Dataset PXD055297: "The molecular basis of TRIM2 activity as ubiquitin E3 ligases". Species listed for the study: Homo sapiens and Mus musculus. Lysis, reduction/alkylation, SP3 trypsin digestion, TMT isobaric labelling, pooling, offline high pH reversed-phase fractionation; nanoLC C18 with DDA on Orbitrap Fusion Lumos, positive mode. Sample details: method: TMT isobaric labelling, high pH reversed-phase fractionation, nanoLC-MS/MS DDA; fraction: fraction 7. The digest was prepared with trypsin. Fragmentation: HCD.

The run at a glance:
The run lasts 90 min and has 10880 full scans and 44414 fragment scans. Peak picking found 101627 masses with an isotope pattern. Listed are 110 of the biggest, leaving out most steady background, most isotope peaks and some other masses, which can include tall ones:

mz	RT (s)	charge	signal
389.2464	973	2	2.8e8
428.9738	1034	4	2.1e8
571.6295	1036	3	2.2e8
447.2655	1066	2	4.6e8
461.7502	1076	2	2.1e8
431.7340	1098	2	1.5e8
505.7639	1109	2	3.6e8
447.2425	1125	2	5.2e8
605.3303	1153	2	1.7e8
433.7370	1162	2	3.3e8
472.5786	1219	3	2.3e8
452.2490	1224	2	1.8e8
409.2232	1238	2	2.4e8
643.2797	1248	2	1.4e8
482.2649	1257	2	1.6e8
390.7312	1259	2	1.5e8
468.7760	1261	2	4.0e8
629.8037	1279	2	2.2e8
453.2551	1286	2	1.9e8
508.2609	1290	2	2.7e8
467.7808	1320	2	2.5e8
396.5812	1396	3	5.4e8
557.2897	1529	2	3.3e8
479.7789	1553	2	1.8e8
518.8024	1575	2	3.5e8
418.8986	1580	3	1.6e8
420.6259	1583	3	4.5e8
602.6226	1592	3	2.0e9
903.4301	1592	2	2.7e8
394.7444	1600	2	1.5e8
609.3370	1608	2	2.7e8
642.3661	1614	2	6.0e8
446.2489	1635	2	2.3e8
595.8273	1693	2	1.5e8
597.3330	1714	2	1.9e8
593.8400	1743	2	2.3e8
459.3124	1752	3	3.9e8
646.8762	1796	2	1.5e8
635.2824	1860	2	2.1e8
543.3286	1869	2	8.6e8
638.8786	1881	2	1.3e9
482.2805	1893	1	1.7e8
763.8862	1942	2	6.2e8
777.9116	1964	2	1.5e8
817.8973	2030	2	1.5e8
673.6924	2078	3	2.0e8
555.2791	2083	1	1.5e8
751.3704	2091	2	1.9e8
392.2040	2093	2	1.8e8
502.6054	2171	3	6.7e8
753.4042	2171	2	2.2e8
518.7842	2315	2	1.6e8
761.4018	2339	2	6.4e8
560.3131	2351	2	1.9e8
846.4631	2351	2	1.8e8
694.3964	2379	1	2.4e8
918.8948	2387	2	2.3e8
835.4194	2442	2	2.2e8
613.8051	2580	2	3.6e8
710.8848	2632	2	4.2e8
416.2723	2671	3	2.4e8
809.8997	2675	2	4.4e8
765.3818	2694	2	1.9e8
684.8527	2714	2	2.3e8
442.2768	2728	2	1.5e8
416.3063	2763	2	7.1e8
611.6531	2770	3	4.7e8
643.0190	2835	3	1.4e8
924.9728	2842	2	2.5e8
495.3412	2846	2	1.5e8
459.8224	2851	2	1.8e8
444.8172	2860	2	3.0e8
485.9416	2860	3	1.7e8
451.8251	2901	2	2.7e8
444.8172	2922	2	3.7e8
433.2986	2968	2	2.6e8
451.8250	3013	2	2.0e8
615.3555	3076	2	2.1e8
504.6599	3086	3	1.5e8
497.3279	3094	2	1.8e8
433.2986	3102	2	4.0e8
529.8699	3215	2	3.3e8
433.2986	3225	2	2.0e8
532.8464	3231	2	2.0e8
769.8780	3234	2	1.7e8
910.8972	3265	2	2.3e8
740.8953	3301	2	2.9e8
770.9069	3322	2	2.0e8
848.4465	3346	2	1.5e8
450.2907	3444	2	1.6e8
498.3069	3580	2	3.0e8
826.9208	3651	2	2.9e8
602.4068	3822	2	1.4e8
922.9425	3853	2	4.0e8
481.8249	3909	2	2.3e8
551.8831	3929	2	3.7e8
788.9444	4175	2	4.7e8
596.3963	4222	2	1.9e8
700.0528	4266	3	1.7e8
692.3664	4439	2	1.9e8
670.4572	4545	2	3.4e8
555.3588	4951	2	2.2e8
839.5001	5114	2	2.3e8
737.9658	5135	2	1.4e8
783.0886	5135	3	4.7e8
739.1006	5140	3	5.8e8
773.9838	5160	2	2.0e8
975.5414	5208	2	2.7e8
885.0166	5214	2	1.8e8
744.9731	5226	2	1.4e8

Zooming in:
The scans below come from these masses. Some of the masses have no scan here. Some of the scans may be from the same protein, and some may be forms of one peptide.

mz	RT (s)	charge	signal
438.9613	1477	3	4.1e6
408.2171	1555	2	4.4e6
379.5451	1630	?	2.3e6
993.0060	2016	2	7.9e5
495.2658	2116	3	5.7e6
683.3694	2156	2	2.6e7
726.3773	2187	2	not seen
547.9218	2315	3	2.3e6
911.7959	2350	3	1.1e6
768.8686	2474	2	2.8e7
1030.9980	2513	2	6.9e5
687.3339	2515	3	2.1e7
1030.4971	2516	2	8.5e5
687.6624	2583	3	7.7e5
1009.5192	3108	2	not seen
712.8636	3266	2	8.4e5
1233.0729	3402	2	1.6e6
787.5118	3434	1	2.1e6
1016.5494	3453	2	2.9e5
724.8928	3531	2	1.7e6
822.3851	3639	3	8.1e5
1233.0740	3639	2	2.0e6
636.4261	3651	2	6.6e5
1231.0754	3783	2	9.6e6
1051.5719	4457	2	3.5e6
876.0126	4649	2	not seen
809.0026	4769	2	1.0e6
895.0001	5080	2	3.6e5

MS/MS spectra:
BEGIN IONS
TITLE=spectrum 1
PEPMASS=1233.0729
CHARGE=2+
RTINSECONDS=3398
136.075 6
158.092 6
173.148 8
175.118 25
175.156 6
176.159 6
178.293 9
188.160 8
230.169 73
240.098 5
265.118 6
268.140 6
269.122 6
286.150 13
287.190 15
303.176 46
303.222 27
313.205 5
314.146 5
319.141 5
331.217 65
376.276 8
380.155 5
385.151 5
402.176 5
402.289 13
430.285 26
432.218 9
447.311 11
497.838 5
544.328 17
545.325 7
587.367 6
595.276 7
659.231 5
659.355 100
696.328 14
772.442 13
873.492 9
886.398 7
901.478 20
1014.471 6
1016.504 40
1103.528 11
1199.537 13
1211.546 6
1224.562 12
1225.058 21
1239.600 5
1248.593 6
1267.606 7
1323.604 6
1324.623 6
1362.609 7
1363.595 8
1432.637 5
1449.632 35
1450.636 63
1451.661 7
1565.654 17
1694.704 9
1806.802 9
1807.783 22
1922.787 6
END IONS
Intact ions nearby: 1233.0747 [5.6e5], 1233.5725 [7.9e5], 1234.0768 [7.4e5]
Call: [TMT6plex]-TVNDLEDSYGQQW[Trp->Kynurenin]TYEQR
How sure: very likely, 90%
Competing matches: -
Matched peaks: Imm-Y (136.075) | y1-NH3 (158.092) | y1 (175.118) | intact tag (230.169) | internal TY (265.118) | y2-NH3 (286.150) | y2 (303.176) | a1 (303.222) | internal GQQ (314.146) | internal QW[Trp->Kynurenin] (319.141) | b1 (331.217) | a2 (402.289) | b2 (430.285) | y3 (432.218) | b3 (544.328) | y4 (595.276) | b4 (659.355) | y5 (696.328) | b5 (772.442) | y6 (886.398) | b6 (901.478) | y7 (1014.471) | b7 (1016.504) | b8 (1103.528) | y9 (1199.537) | prec-NH3^2 (1224.562) | prec-NH3^2 isotope (1225.058) | b9-H2O (1248.593) | b10 (1323.604) | y10 (1362.609) | y11 (1449.632) | b11 (1451.661) | y14 (1806.802)

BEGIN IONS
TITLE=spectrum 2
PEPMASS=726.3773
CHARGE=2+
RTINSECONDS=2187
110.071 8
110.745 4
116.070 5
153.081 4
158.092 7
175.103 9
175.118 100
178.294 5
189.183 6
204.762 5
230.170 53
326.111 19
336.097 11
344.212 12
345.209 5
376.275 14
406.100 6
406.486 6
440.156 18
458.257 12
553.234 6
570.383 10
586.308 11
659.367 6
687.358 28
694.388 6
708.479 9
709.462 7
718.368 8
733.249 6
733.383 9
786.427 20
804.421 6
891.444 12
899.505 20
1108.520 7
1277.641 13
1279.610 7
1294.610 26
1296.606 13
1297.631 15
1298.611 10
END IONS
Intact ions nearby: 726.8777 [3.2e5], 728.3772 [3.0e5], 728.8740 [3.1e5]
Call: [TMT6plex]-NNTQVLINC[Trioxidation]R
How sure: very likely, 90%
Competing matches: -
Matched peaks: y1-NH3 (158.092) | y1 (175.118) | intact tag (230.170) | y2 (326.111) | b1 (344.212) | y3 (440.156) | b2 (458.257) | y4 (553.234) | a4 (659.367) | b4 (687.358) | b5 (786.427) | b6 (899.505) | y9 (1108.520) | b9 (1277.641)

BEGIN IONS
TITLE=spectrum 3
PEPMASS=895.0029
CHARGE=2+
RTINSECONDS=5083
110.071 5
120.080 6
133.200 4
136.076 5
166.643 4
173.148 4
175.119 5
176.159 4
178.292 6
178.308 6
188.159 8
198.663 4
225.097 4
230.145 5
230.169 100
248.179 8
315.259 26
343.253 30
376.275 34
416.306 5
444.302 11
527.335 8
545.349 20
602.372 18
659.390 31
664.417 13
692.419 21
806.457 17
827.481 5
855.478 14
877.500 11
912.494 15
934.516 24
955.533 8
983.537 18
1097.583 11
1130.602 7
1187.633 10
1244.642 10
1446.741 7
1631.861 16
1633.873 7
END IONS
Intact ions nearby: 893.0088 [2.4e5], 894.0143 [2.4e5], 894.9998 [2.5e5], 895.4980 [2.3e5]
Call: [TMT6plex]-LTTFYGAFGPEK[TMT6plex]
How sure: near certain, 99%
Competing matches: -
Matched peaks: Imm-F (120.080) | Imm-Y (136.076) | intact tag (230.169) | a1 (315.259) | b1 (343.253) | y1 (376.275) | a2 (416.306) | b2 (444.302) | b3-H2O (527.335) | b3 (545.349) | y3 (602.372) | y4 (659.390) | a4 (664.417) | b4 (692.419) | y5 (806.457) | a5 (827.481) | b5 (855.478) | y6 (877.500) | b6 (912.494) | y7 (934.516) | b7 (983.537) | y8 (1097.583) | b8 (1130.602) | b9 (1187.633) | y9 (1244.642) | y11 (1446.741)

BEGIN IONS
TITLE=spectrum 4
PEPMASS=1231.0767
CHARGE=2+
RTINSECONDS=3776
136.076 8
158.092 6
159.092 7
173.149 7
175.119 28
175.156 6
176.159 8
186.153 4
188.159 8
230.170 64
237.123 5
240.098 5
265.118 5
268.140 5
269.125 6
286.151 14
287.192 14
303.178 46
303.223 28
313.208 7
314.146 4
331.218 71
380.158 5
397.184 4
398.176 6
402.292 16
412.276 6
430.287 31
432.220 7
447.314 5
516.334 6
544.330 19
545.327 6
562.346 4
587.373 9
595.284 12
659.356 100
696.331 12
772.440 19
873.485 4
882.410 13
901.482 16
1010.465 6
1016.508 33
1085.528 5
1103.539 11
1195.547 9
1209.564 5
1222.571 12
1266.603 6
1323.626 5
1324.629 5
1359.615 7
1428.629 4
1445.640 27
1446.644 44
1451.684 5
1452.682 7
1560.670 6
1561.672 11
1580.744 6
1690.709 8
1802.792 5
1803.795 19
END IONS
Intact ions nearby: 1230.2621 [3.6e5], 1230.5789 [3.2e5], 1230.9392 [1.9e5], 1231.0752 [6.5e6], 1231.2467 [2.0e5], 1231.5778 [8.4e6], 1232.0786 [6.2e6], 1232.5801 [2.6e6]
Compared with scan 1, the neutral mass is about 3.99 Da lighter. The peaks in common include that scan's b8, b10, b11, y1, y2, y3, y4 and y5. Moved by the same mass: scan 1's y6 to 882.410, y7 to 1010.465, y9 to 1195.547, y11 to 1445.640, y14 to 1802.792.
Call: [TMT6plex]-TVNDLEDSYGQQWTYEQR
How sure: near certain, 99%
Competing matches: -
Matched peaks: Imm-Y (136.076) | y1-NH3 (158.092) | Imm-W (159.092) | y1 (175.119) | intact tag (230.170) | internal TY-CO (237.123) | internal TY (265.118) | y2-NH3 (286.151) | y2 (303.178) | a1 (303.223) | internal GQQ (314.146) | b1 (331.218) | a2 (402.292) | b2-H2O (412.276) | b2 (430.287) | y3 (432.220) | a3 (516.334) | b3 (544.330) | y4 (595.284) | b4 (659.356) | y5 (696.331) | b5 (772.440) | a6 (873.485) | y6 (882.410) | b6 (901.482) | y7 (1010.465) | b7 (1016.508) | b8-H2O (1085.528) | b8 (1103.539) | y9 (1195.547) | prec-NH3^2 (1222.571) | b9 (1266.603) | b10 (1323.626) | b10 isotope (1324.629) | y11-NH3 (1428.629) | y11 (1445.640) | y11 isotope (1446.644) | b11 (1451.684) | b11 isotope (1452.682) | y12 (1560.670) | y14 (1802.792)

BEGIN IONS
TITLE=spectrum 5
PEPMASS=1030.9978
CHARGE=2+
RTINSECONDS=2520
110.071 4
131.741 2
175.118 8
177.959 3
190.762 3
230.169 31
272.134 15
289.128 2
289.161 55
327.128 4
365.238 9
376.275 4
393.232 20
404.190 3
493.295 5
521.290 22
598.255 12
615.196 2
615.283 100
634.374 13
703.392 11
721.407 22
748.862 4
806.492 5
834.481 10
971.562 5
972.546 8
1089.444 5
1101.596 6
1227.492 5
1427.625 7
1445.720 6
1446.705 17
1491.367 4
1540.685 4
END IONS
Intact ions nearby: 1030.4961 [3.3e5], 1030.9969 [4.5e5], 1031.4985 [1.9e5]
Call: [TMT6plex]-YQLSIHETEDPNDNR selected as M+1
How sure: near certain, 99%
Competing matches: -
Matched peaks: Imm-H (110.071) | y1 (175.118) | intact tag (230.169) | y2-NH3 (272.134) | y2 (289.161) | internal DPN (327.128) | a1 (365.238) | b1 (393.232) | y3 (404.190) | a2 (493.295) | b2 (521.290) | y5-NH3 (598.255) | y5 (615.283) | b3 (634.374) | b4-H2O (703.392) | b4 (721.407) | a5 (806.492) | b5 (834.481) | y9 (1089.444) | b10 (1445.720)

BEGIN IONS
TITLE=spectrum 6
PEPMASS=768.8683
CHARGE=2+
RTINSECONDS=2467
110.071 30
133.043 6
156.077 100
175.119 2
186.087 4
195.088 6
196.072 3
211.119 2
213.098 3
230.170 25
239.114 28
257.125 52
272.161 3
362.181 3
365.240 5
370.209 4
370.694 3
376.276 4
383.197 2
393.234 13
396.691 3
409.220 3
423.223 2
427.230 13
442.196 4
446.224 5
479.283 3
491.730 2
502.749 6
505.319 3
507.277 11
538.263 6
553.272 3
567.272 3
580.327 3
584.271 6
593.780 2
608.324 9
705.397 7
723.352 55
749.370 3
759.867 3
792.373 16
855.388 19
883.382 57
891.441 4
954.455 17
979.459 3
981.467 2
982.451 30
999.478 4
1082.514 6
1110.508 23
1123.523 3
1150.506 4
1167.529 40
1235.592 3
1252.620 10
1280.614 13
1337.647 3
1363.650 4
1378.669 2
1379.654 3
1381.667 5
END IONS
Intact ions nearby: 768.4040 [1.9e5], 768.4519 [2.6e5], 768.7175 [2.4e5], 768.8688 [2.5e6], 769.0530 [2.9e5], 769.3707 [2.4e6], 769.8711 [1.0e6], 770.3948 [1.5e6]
Call: [TMT6plex]-YNTDC[Carbamidomethyl]VQGLTH
How sure: near certain, 99%
Competing matches: -
Matched peaks: Imm-H (110.071) | Imm-C(cam) (133.043) | y1 (156.077) | internal QG (186.087) | intact tag (230.170) | y2-H2O (239.114) | y2 (257.125) | internal GLT (272.161) | a1 (365.240) | y3 (370.209) | b1 (393.234) | y4-H2O (409.220) | y4 (427.230) | a2 (479.283) | b2 (507.277) | y5-NH3 (538.263) | a3 (580.327) | b3 (608.324) | b4 (723.352) | prec-H2O^2 (759.867) | a5 (855.388) | b5 (883.382) | a6 (954.455) | b6 (982.451) | a7 (1082.514) | b7 (1110.508) | b8-NH3 (1150.506) | b8 (1167.529) | a9 (1252.620) | b9 (1280.614) | b10-H2O (1363.650) | b10 (1381.667)

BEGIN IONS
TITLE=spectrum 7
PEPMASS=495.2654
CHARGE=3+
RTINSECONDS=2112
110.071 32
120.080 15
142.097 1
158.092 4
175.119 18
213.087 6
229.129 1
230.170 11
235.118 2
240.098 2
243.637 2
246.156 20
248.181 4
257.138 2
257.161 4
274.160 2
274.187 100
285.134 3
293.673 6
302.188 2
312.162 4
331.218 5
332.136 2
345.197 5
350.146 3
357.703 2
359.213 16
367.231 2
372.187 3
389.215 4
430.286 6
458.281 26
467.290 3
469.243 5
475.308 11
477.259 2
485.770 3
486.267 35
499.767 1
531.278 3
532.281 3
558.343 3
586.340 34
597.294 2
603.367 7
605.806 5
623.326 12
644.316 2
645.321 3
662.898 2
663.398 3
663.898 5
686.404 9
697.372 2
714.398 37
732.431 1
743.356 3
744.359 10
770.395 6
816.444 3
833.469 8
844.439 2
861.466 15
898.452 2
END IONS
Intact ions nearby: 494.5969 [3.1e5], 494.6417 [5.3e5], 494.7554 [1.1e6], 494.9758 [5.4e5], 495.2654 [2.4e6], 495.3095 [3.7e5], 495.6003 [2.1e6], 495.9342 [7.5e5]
Call: [TMT6plex]-EVQQFHPDVR
How sure: near certain, 99%
Competing matches: -
Matched peaks: Imm-H (110.071) | Imm-F (120.080) | y1-NH3 (158.092) | y1 (175.119) | internal PD (213.087) | intact tag (230.170) | internal HP (235.118) | y4^2 (243.637) | internal FH-CO (257.138) | y2-NH3 (257.161) | y2 (274.187) | internal FH (285.134) | a1 (331.218) | internal HPD (350.146) | b1 (359.213) | y3-NH3 (372.187) | y3 (389.215) | a2 (430.286) | b2 (458.281) | y4-NH3 (469.243) | y4 (486.267) | b6^2 (499.767) | a3 (558.343) | b3 (586.340) | b8-NH3^2 (597.294) | b8^2 (605.806) | y5 (623.326) | a4 (686.404) | b4-NH3 (697.372) | b4 (714.398) | y6 (770.395) | a5 (833.469) | b5-NH3 (844.439) | b5 (861.466) | y7 (898.452)

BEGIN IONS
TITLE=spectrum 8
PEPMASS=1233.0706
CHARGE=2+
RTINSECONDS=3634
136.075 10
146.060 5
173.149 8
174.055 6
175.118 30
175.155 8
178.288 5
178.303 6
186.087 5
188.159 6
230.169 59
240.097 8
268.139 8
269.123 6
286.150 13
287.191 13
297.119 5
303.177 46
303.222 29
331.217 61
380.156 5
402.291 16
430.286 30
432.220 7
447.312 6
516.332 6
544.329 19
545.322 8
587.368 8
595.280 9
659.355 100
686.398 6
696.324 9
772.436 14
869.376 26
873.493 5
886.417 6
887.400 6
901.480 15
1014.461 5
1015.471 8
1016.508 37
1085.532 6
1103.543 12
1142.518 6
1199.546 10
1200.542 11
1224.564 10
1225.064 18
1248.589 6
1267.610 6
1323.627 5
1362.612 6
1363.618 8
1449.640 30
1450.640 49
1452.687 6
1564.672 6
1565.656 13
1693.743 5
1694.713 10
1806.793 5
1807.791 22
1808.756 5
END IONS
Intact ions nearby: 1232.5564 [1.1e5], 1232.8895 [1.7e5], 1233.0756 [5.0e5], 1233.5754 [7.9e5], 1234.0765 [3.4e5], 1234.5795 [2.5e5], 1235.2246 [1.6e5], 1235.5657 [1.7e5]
The same precursor as scan 1, but 4 min later. Recurring here: that scan's y3, y4, y5, y7, y9, y10, y11 and y14.
Call: [TMT6plex]-TVNDLEDSYGQQW[Trp->Kynurenin]TYEQR
How sure: very likely, 90%
Competing matches: -
Matched peaks: Imm-Y (136.075) | y1 (175.118) | internal GQ (186.087) | intact tag (230.169) | y2-NH3 (286.150) | y2 (303.177) | a1 (303.222) | b1 (331.217) | a2 (402.291) | b2 (430.286) | y3 (432.220) | a3 (516.332) | b3 (544.329) | y4 (595.280) | b4 (659.355) | y5 (696.324) | b5 (772.436) | y6-NH3 (869.376) | b6 (901.480) | y7 (1014.461) | b7 (1016.508) | b8-H2O (1085.532) | b8 (1103.543) | y8 (1142.518) | y9 (1199.546) | y9 isotope (1200.542) | prec-NH3^2 (1224.564) | prec-NH3^2 isotope (1225.064) | b9-H2O (1248.589) | b10 (1323.627) | y10 (1362.612) | y10 isotope (1363.618) | y11 (1449.640) | y11 isotope (1450.640) | y12 (1564.672) | y14 (1806.793)

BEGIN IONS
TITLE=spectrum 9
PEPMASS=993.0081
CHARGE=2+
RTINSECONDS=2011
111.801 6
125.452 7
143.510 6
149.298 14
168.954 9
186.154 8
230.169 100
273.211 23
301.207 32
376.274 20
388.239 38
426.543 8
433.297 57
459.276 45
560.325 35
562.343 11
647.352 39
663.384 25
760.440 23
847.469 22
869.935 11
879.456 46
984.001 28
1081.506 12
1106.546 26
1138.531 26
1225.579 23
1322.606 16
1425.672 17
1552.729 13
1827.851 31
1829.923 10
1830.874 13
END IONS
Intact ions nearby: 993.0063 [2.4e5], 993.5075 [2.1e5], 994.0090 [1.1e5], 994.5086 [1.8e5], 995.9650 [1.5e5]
Call: [TMT6plex]-ASATSLSGSDSETEGK[TMT6plex]
How sure: near certain, 99%
Competing matches: -
Matched peaks: intact tag (230.169) | a1 (273.211) | b1 (301.207) | y1 (376.274) | b2 (388.239) | y2 (433.297) | b3 (459.276) | b4 (560.325) | y3 (562.343) | b5 (647.352) | y4 (663.384) | b6 (760.440) | b7 (847.469) | y6 (879.456) | prec-H2O^2 (984.001) | y8 (1081.506) | b10 (1106.546) | y9 (1138.531) | y10 (1225.579) | b12 (1322.606) | y12 (1425.672) | b14 (1552.729)

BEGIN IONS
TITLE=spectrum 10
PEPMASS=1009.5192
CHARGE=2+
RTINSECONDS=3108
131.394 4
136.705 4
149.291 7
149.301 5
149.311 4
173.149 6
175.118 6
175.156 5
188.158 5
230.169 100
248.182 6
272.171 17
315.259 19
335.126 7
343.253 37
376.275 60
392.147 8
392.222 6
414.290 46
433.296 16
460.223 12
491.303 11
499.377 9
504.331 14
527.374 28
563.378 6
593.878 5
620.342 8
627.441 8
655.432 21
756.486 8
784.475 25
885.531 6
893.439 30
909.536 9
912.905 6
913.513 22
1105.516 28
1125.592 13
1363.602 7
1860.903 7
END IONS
Call: [TMT6plex]-LALQEEPDGSEEDK[TMT6plex]
How sure: near certain, 99%
Competing matches: -
Matched peaks: intact tag (230.169) | a1 (315.259) | b1 (343.253) | y1 (376.275) | b2 (414.290) | y2 (491.303) | a3 (499.377) | b3 (527.374) | y3 (620.342) | a4 (627.441) | b4 (655.432) | b5 (784.475) | y6 (893.439) | b6 (913.513) | y8 (1105.516) | b8 (1125.592) | y10 (1363.602)

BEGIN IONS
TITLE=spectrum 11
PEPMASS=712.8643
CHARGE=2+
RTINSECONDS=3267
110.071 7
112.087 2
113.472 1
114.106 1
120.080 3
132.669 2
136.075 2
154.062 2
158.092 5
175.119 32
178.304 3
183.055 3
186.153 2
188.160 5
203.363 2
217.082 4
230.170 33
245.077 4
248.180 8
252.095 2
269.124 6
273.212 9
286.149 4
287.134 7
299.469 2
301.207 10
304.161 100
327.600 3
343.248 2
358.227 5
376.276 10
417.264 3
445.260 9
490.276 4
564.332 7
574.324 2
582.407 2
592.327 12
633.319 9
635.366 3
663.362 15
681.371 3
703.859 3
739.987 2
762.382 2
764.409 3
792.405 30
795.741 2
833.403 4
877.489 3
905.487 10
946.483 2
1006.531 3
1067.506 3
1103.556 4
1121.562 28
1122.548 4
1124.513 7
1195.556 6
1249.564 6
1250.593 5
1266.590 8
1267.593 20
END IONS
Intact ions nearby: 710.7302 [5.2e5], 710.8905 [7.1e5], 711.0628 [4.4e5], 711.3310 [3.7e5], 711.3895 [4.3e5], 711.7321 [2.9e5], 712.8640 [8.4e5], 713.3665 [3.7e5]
Call: [TMT6plex]-AGSFAELTDER
How sure: near certain, 99%
Competing matches: -
Matched peaks: Imm-R-NH3 (112.087) | Imm-F (120.080) | y1-NH3 (158.092) | y1 (175.119) | internal TD (217.082) | intact tag (230.170) | internal DE (245.077) | a1 (273.212) | y2-H2O (286.149) | y2-NH3 (287.134) | b1 (301.207) | y2 (304.161) | b2 (358.227) | a3 (417.264) | b3 (445.260) | a4 (564.332) | b4-H2O (574.324) | b4 (592.327) | y5 (633.319) | a5 (635.366) | b5 (663.362) | prec-H2O^2 (703.859) | a6 (764.409) | b6 (792.405) | y7 (833.403) | a7 (877.489) | b7 (905.487) | b8 (1006.531) | y9 (1067.506) | b9-H2O (1103.556) | b9 (1121.562) | y10 (1124.513) | b10 (1250.593)

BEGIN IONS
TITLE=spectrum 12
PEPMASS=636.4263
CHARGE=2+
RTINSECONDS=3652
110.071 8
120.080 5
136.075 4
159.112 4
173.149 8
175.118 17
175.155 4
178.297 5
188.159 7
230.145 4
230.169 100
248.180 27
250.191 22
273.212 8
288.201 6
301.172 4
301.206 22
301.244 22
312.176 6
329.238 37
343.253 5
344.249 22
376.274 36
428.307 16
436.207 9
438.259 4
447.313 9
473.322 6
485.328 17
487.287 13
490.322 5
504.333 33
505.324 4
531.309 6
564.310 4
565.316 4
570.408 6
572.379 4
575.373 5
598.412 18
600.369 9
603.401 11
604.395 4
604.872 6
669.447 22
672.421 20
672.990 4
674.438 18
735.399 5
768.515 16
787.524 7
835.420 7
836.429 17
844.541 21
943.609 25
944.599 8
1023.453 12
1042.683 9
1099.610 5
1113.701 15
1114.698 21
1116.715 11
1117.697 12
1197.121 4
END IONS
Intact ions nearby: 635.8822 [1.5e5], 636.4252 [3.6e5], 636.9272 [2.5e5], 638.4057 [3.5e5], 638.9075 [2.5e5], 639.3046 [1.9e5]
Call: [TMT6plex]-VVGLAVGAK[TMT6plex]
How sure: near certain, 99%
Competing matches: -
Matched peaks: intact tag (230.169) | a1 (301.244) | b1 (329.238) | y1 (376.274) | b2 (428.307) | y2 (447.313) | b3 (485.328) | y3 (504.333) | b4 (598.412) | y4 (603.401) | b5 (669.447) | y5 (674.438) | b6 (768.515) | y6 (787.524) | y7 (844.541) | y8 (943.609)

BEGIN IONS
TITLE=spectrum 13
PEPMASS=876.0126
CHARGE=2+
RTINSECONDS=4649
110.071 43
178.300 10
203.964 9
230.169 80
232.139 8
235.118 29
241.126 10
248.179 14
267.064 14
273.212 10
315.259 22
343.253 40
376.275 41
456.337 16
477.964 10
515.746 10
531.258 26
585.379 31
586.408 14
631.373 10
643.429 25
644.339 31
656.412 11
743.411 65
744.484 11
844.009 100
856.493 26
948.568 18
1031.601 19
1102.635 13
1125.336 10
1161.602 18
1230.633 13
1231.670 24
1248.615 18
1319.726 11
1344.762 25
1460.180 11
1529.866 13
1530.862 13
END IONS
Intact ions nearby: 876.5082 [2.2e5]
Call: [TMT6plex]-IIEAM[Oxidation]GFTGPLK[TMT6plex]
How sure: near certain, 99%
Competing matches: -
Matched peaks: intact tag (230.169) | a1 (315.259) | b1 (343.253) | y1 (376.275) | b2 (456.337) | b3 (585.379) | y3 (586.408) | y4 (643.429) | b4 (656.412) | y5 (744.484) | prec-CH4SO^2 (844.009) | y7 (948.568) | y8-CH4SO (1031.601) | y9-CH4SO (1102.635) | y11-CH4SO (1344.762)

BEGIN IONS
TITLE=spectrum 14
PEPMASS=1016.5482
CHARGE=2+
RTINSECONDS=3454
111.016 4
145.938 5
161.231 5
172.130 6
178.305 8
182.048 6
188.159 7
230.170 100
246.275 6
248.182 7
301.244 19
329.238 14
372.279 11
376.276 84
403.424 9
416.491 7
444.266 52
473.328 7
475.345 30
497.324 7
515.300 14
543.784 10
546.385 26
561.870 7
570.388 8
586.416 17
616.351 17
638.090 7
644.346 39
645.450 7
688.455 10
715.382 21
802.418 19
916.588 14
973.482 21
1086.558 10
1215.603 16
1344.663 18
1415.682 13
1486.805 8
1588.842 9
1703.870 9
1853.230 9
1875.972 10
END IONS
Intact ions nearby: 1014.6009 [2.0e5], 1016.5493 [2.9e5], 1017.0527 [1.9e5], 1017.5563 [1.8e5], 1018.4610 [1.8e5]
Call: [TMT6plex]-VDAEASGNLEEAAAVK[TMT6plex]
How sure: near certain, 99%
Competing matches: -
Matched peaks: intact tag (230.170) | a1 (301.244) | b1 (329.238) | y1 (376.276) | b2 (444.266) | y2 (475.345) | b3 (515.300) | y3 (546.385) | a4 (616.351) | b4 (644.346) | y5 (688.455) | b5 (715.382) | b6 (802.418) | b8 (973.482) | b9 (1086.558) | b10 (1215.603) | b11 (1344.663) | b12 (1415.682) | y14 (1588.842) | y15 (1703.870)

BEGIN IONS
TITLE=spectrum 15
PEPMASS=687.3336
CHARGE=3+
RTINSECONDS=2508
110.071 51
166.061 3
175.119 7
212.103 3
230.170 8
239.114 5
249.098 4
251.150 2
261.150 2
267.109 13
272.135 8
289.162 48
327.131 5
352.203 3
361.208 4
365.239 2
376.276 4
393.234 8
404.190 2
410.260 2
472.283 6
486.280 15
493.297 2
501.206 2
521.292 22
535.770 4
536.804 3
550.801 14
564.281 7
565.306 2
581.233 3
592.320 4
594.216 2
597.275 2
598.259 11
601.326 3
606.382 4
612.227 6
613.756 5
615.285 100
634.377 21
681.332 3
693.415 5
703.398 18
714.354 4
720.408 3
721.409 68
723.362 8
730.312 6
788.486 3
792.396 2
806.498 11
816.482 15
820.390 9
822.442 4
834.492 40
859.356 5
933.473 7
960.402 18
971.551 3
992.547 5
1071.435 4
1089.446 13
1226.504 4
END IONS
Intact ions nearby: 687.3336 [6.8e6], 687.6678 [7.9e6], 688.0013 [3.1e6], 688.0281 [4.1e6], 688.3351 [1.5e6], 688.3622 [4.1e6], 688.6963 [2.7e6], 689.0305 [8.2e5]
Call: [TMT6plex]-YQLSIHETEDPNDNR
How sure: near certain, 99%
Competing matches: -
Matched peaks: Imm-H (110.071) | y1 (175.119) | internal PN (212.103) | intact tag (230.170) | internal HE-CO (239.114) | internal HE-H2O (249.098) | internal IH (251.150) | internal HE (267.109) | y2-NH3 (272.135) | y2 (289.162) | internal DPN (327.131) | a1 (365.239) | b1 (393.234) | y3 (404.190) | b6^2 (486.280) | a2 (493.297) | y4-NH3 (501.206) | b2 (521.292) | b7^2 (550.801) | b8-H2O^2 (592.320) | y5-H2O (597.275) | y5-NH3 (598.259) | b8^2 (601.326) | a3 (606.382) | y10^2 (613.756) | y5 (615.285) | b3 (634.377) | prec-H2O^3 (681.332) | a4 (693.415) | b4-H2O (703.398) | b10-H2O^2 (714.354) | b4 (721.409) | b10^2 (723.362) | y6 (730.312) | a5 (806.498) | b5-H2O (816.482) | b12-NH3^2 (820.390) | b5 (834.492) | y7 (859.356) | y8 (960.402) | b6 (971.551) | y9-H2O (1071.435) | y9 (1089.446) | y10 (1226.504)

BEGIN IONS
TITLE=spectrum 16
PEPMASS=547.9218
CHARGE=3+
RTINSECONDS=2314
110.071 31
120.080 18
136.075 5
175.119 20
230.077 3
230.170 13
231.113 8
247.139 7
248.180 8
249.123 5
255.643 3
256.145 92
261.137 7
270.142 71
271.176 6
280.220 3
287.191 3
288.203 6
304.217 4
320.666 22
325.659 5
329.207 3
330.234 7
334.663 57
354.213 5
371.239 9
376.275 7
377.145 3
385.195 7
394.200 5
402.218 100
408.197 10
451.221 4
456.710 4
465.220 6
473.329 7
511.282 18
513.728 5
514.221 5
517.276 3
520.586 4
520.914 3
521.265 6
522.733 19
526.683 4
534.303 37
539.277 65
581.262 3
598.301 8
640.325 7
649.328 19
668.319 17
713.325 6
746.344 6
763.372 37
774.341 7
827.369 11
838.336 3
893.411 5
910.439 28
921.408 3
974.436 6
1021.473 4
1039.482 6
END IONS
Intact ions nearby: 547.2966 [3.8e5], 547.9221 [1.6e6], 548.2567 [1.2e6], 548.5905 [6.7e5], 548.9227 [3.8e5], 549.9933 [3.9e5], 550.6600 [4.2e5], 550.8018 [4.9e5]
Call: [TMT6plex]-GDHEFNDYM[Oxidation]IR
How sure: near certain, 99%
Competing matches: -
Matched peaks: Imm-H (110.071) | Imm-F (120.080) | Imm-Y (136.075) | y1 (175.119) | internal ND (230.077) | intact tag (230.170) | b3-H2O^2 (261.137) | b3^2 (270.142) | y2-NH3 (271.176) | b1 (287.191) | y2 (288.203) | b4-H2O^2 (325.659) | b4^2 (334.663) | y3-CH4SO (371.239) | internal FND (377.145) | b2 (402.218) | b5^2 (408.197) | b6-NH3^2 (456.710) | b6^2 (465.220) | a3 (511.282) | b7-H2O^2 (513.728) | b7-NH3^2 (514.221) | b3-H2O (521.265) | b7^2 (522.733) | y4-CH4SO (534.303) | b3 (539.277) | y4 (598.301) | a4 (640.325) | y5-CH4SO (649.328) | b4 (668.319) | y5 (713.325) | y6-CH4SO (763.372) | y6 (827.369) | y7-CH4SO (910.439) | y7 (974.436) | y8-CH4SO (1039.482)

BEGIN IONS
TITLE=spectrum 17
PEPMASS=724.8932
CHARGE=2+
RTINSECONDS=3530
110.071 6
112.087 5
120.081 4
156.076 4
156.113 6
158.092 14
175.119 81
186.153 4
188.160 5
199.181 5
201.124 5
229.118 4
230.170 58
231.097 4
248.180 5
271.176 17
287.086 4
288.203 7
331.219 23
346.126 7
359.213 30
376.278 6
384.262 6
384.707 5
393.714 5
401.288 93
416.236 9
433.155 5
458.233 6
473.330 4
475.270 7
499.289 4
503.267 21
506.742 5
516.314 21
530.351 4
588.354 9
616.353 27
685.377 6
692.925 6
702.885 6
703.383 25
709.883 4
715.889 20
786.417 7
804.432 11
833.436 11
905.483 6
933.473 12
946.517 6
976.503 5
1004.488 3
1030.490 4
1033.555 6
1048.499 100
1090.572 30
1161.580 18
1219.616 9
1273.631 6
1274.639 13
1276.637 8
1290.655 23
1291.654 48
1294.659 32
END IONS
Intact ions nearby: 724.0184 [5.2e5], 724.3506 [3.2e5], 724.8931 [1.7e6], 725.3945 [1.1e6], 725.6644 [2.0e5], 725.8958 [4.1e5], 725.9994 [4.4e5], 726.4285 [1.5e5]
Call: [TMT6plex]-EGSLSTEDLLR
How sure: near certain, 99%
Competing matches: -
Matched peaks: Imm-R-NH3 (112.087) | y1-NH3 (158.092) | y1 (175.119) | internal SL (201.124) | internal DL (229.118) | intact tag (230.170) | internal TE (231.097) | y2-NH3 (271.176) | y2 (288.203) | a1 (331.219) | internal TED (346.126) | b1 (359.213) | y3-NH3 (384.262) | y3 (401.288) | b2 (416.236) | internal STED (433.155) | a3 (475.270) | y4-NH3 (499.289) | b3 (503.267) | y4 (516.314) | a4 (588.354) | b4 (616.353) | b5-H2O (685.377) | b5 (703.383) | prec-H2O^2 (715.889) | b6-H2O (786.417) | b6 (804.432) | y7 (833.436) | a7 (905.483) | b7 (933.473) | y8 (946.517) | b8-H2O (1030.490) | y9 (1033.555) | b8 (1048.499) | y10 (1090.572) | b9 (1161.580)

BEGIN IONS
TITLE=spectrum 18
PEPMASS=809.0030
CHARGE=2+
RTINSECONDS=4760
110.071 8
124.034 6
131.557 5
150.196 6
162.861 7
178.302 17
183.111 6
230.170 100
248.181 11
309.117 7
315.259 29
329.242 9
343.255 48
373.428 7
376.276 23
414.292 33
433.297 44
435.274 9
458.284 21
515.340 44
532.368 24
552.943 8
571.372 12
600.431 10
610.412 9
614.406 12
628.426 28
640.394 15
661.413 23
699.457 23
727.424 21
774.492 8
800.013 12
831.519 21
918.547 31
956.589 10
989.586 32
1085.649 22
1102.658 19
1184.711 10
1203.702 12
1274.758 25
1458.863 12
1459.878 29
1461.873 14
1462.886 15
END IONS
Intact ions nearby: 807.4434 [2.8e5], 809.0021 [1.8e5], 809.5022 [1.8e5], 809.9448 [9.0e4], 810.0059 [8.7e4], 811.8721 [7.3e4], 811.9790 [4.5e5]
Call: [TMT6plex]-IATLASGLEVGK[TMT6plex]
How sure: near certain, 99%
Competing matches: -
Matched peaks: intact tag (230.170) | a1 (315.259) | b1 (343.255) | y1 (376.276) | b2 (414.292) | y2 (433.297) | b3 (515.340) | y3 (532.368) | a4 (600.431) | b4-H2O (610.412) | b4 (628.426) | y4 (661.413) | b5 (699.457) | y5 (774.492) | y6 (831.519) | y7 (918.547) | b8 (956.589) | y8 (989.586) | b9 (1085.649) | y9 (1102.658) | b10 (1184.711) | y10 (1203.702) | y11 (1274.758)

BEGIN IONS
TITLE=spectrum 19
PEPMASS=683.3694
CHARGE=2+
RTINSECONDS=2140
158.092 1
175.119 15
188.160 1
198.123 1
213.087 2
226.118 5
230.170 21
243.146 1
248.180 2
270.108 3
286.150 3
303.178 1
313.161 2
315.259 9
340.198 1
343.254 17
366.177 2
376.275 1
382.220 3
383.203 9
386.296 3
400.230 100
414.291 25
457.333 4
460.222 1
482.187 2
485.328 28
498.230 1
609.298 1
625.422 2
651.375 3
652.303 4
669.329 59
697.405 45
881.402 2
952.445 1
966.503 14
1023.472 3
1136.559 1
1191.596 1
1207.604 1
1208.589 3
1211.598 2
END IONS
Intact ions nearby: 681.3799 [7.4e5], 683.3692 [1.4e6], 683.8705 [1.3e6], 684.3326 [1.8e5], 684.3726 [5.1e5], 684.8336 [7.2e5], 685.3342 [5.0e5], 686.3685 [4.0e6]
Call: [TMT6plex]-LAAPDPGDPQR
How sure: near certain, 99%
Competing matches: -
Matched peaks: y1-NH3 (158.092) | y1 (175.119) | internal PQ-CO (198.123) | internal PD (213.087) | internal PQ (226.118) | intact tag (230.170) | internal DPG (270.108) | y2-NH3 (286.150) | y2 (303.178) | a1 (315.259) | b1 (343.254) | y3-H2O (382.220) | y3-NH3 (383.203) | a2 (386.296) | y3 (400.230) | b2 (414.291) | a3 (457.333) | internal PDPGD (482.187) | b3 (485.328) | y4-NH3 (498.230) | y6-NH3 (652.303) | y6 (669.329) | b5 (697.405) | y8 (881.402) | y9 (952.445) | b8 (966.503)

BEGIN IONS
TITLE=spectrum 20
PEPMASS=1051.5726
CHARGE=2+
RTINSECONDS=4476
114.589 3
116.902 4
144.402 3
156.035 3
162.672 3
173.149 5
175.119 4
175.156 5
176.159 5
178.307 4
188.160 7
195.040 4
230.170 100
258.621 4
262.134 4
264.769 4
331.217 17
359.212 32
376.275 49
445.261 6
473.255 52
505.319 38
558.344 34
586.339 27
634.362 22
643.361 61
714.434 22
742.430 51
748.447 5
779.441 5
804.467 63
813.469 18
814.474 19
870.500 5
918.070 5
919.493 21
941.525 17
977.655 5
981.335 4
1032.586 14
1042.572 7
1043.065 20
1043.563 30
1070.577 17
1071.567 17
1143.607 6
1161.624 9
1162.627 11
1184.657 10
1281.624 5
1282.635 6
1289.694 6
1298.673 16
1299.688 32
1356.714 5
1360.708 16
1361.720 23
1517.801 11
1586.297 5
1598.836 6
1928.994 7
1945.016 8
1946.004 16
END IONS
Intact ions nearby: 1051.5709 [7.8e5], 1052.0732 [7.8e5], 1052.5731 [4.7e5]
Call: [TMT6plex]-ENLGVAQEIDGLEEK[TMT6plex]
How sure: near certain, 99%
Competing matches: -
Matched peaks: intact tag (230.170) | a1 (331.217) | b1 (359.212) | y1 (376.275) | a2 (445.261) | b2 (473.255) | y2 (505.319) | a3 (558.344) | b3 (586.339) | y3 (634.362) | b4 (643.361) | a5 (714.434) | b5 (742.430) | y5 (804.467) | b6 (813.469) | b6 isotope (814.474) | y6 (919.493) | b7 (941.525) | y7 (1032.586) | prec-H2O^2 (1042.572) | prec-NH3^2 (1043.065) | prec-NH3^2 isotope (1043.563) | b8 (1070.577) | y8-H2O (1143.607) | y8 (1161.624) | y8 isotope (1162.627) | b10 (1298.673) | y10 (1360.708) | y10 isotope (1361.720)

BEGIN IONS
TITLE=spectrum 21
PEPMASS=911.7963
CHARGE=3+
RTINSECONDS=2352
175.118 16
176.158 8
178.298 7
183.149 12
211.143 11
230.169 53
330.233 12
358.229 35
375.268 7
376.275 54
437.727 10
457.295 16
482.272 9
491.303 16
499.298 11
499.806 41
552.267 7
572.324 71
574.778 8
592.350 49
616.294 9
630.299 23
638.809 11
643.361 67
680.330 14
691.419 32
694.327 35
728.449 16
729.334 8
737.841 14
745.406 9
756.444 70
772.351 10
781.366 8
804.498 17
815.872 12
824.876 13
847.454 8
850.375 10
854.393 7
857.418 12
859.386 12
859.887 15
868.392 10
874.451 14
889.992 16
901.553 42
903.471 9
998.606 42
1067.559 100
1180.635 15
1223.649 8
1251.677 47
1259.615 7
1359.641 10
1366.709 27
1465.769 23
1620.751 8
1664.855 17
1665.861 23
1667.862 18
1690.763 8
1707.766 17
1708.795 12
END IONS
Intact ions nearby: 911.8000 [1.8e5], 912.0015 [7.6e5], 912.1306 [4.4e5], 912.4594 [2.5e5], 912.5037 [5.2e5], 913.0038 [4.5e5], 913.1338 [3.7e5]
Call: [TMT6plex]-TREEEPC[Carbamidomethyl]QQSSSSPPLVTDK[TMT6plex]
How sure: near certain, 99%
Competing matches: -
Matched peaks: intact tag (230.169) | y1 (376.275) | b5^2 (437.727) | y2 (491.303) | y7^2 (499.806) | y3 (592.350) | b8^2 (630.299) | y4 (691.419) | b9^2 (694.327) | b10-NH3^2 (729.334) | b10^2 (737.841) | b4 (745.406) | b11-H2O^2 (772.351) | b11^2 (781.366) | y5 (804.498) | b12-H2O^2 (815.872) | b12^2 (824.876) | b5-NH3 (857.418) | b13-H2O^2 (859.386) | b13-NH3^2 (859.887) | b13^2 (868.392) | b5 (874.451) | y6 (901.553) | y7 (998.606)

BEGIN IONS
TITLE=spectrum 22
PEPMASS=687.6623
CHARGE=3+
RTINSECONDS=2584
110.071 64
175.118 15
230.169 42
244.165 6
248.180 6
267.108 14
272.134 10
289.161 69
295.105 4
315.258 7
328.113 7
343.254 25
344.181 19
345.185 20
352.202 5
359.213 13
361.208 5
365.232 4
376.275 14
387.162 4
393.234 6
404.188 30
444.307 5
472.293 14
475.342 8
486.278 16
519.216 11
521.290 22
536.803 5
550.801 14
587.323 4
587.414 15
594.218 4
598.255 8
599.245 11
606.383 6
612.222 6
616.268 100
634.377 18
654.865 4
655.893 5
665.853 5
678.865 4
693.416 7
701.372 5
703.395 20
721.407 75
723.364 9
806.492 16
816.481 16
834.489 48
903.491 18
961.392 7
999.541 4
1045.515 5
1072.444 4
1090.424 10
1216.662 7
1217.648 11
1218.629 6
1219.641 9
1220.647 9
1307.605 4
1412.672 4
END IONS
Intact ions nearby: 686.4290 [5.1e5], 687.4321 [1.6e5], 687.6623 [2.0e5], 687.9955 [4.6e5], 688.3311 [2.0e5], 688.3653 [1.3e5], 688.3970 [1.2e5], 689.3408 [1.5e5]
Compared with scan 15, the neutral mass is about 0.99 Da heavier. Shared peaks include that scan's b4, b5, b6^2, b7^2, b10^2, y1, y2 and y3. Shifted by that mass: scan 15's y5 to 616.268, y8 to 961.392, y9 to 1090.424.
Call: [TMT6plex]-YQLSIHETEDPN[Deamidated]DNR
How sure: near certain, 99%
Competing matches: -
Matched peaks: Imm-H (110.071) | y1 (175.118) | intact tag (230.169) | internal HE (267.108) | y2-NH3 (272.134) | y2 (289.161) | internal DPN[Deamidated] (328.113) | y3-NH3 (387.162) | b1 (393.234) | y3 (404.188) | b6^2 (486.278) | y4 (519.216) | b2 (521.290) | b7^2 (550.801) | y5-H2O (598.255) | y5-NH3 (599.245) | a3 (606.383) | y5 (616.268) | b3 (634.377) | b9^2 (665.853) | a4 (693.416) | b4-H2O (703.395) | b4 (721.407) | b10^2 (723.364) | a5 (806.492) | b5-H2O (816.481) | b5 (834.489) | y8 (961.392) | y9 (1090.424)

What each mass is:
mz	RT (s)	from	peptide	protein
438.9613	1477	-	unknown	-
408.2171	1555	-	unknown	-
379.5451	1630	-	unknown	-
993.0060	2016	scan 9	[TMT6plex]-ASATSLSGSDSETEGK[TMT6plex]	Cmtr1
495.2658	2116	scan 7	[TMT6plex]-EVQQFHPDVR	Mcm3ap
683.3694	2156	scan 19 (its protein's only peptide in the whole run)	[TMT6plex]-LAAPDPGDPQR	Praf2 (rests on one peptide)
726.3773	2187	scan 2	[TMT6plex]-NNTQVLINC[Trioxidation]R	Snrpd2
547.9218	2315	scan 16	[TMT6plex]-GDHEFNDYM[Oxidation]IR	Cmtr1
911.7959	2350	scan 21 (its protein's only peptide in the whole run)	[TMT6plex]-TREEEPC[Carbamidomethyl]QQSSSSPPLVTDK[TMT6plex]	Pom121 (rests on one peptide)
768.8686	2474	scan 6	[TMT6plex]-YNTDC[Carbamidomethyl]VQGLTH	Atp1a3
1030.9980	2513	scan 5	[TMT6plex]-YQLSIHETEDPNDNR selected as M+1	Atp1a3
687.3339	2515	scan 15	[TMT6plex]-YQLSIHETEDPNDNR	Atp1a3
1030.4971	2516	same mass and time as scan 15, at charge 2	[TMT6plex]-YQLSIHETEDPNDNR	Atp1a3
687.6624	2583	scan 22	[TMT6plex]-YQLSIHETEDPN[Deamidated]DNR	Atp1a3
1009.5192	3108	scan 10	[TMT6plex]-LALQEEPDGSEEDK[TMT6plex]	Kntc1
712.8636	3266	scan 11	[TMT6plex]-AGSFAELTDER	Zfp536
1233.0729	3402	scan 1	[TMT6plex]-TVNDLEDSYGQQW[Trp->Kynurenin]TYEQR	Atp1a3
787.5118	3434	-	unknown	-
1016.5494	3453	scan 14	[TMT6plex]-VDAEASGNLEEAAAVK[TMT6plex]	Zfp536
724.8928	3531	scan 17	[TMT6plex]-EGSLSTEDLLR	Mcm3ap
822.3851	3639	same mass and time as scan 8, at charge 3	[TMT6plex]-TVNDLEDSYGQQW[Trp->Kynurenin]TYEQR	Atp1a3
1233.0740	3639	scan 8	[TMT6plex]-TVNDLEDSYGQQW[Trp->Kynurenin]TYEQR	Atp1a3
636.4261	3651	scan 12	[TMT6plex]-VVGLAVGAK[TMT6plex]	Kdm5a
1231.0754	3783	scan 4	[TMT6plex]-TVNDLEDSYGQQWTYEQR	Atp1a3
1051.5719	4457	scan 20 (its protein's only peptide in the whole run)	[TMT6plex]-ENLGVAQEIDGLEEK[TMT6plex]	Ccdc167 (rests on one peptide)
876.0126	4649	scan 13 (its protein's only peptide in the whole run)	[TMT6plex]-IIEAM[Oxidation]GFTGPLK[TMT6plex]	Uqcc1 (rests on one peptide)
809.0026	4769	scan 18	[TMT6plex]-IATLASGLEVGK[TMT6plex]	Atp1a3
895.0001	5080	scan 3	[TMT6plex]-LTTFYGAFGPEK[TMT6plex]	Kntc1

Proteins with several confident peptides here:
- Scans 1, 4, 5, 6, 8, 15, 18 and 22: 4 peptides of Sodium/potassium-transporting ATPase subunit alpha-3 (Atp1a3, Q6PIC6). These scans cover residues 45-55, 260-271, 478-492 and 884-901 of its 1013 residues.
- Scans 3 and 10: 2 peptides of Kinetochore-associated protein 1 (Kntc1, Q8C3Y4). These scans cover residues 523-534 and 936-949 of its 2207 residues.
- Scans 7 and 17: 2 peptides of Germinal-center associated nuclear protein (Mcm3ap, Q9WUU9). These scans cover residues 816-825 and 1834-1844 of its 1971 residues.
- Scans 9 and 16: 2 peptides of Cap-specific mRNA (nucleoside-2'-O-)-methyltransferase 1 (Cmtr1, Q9DBC3). These scans cover residues 44-59 and 487-497 of its 837 residues.
- Scans 11 and 14: 2 peptides of Zinc finger protein 536 (Zfp536, A0A5F8MQ65). These scans cover residues 813-839 of its 847 residues.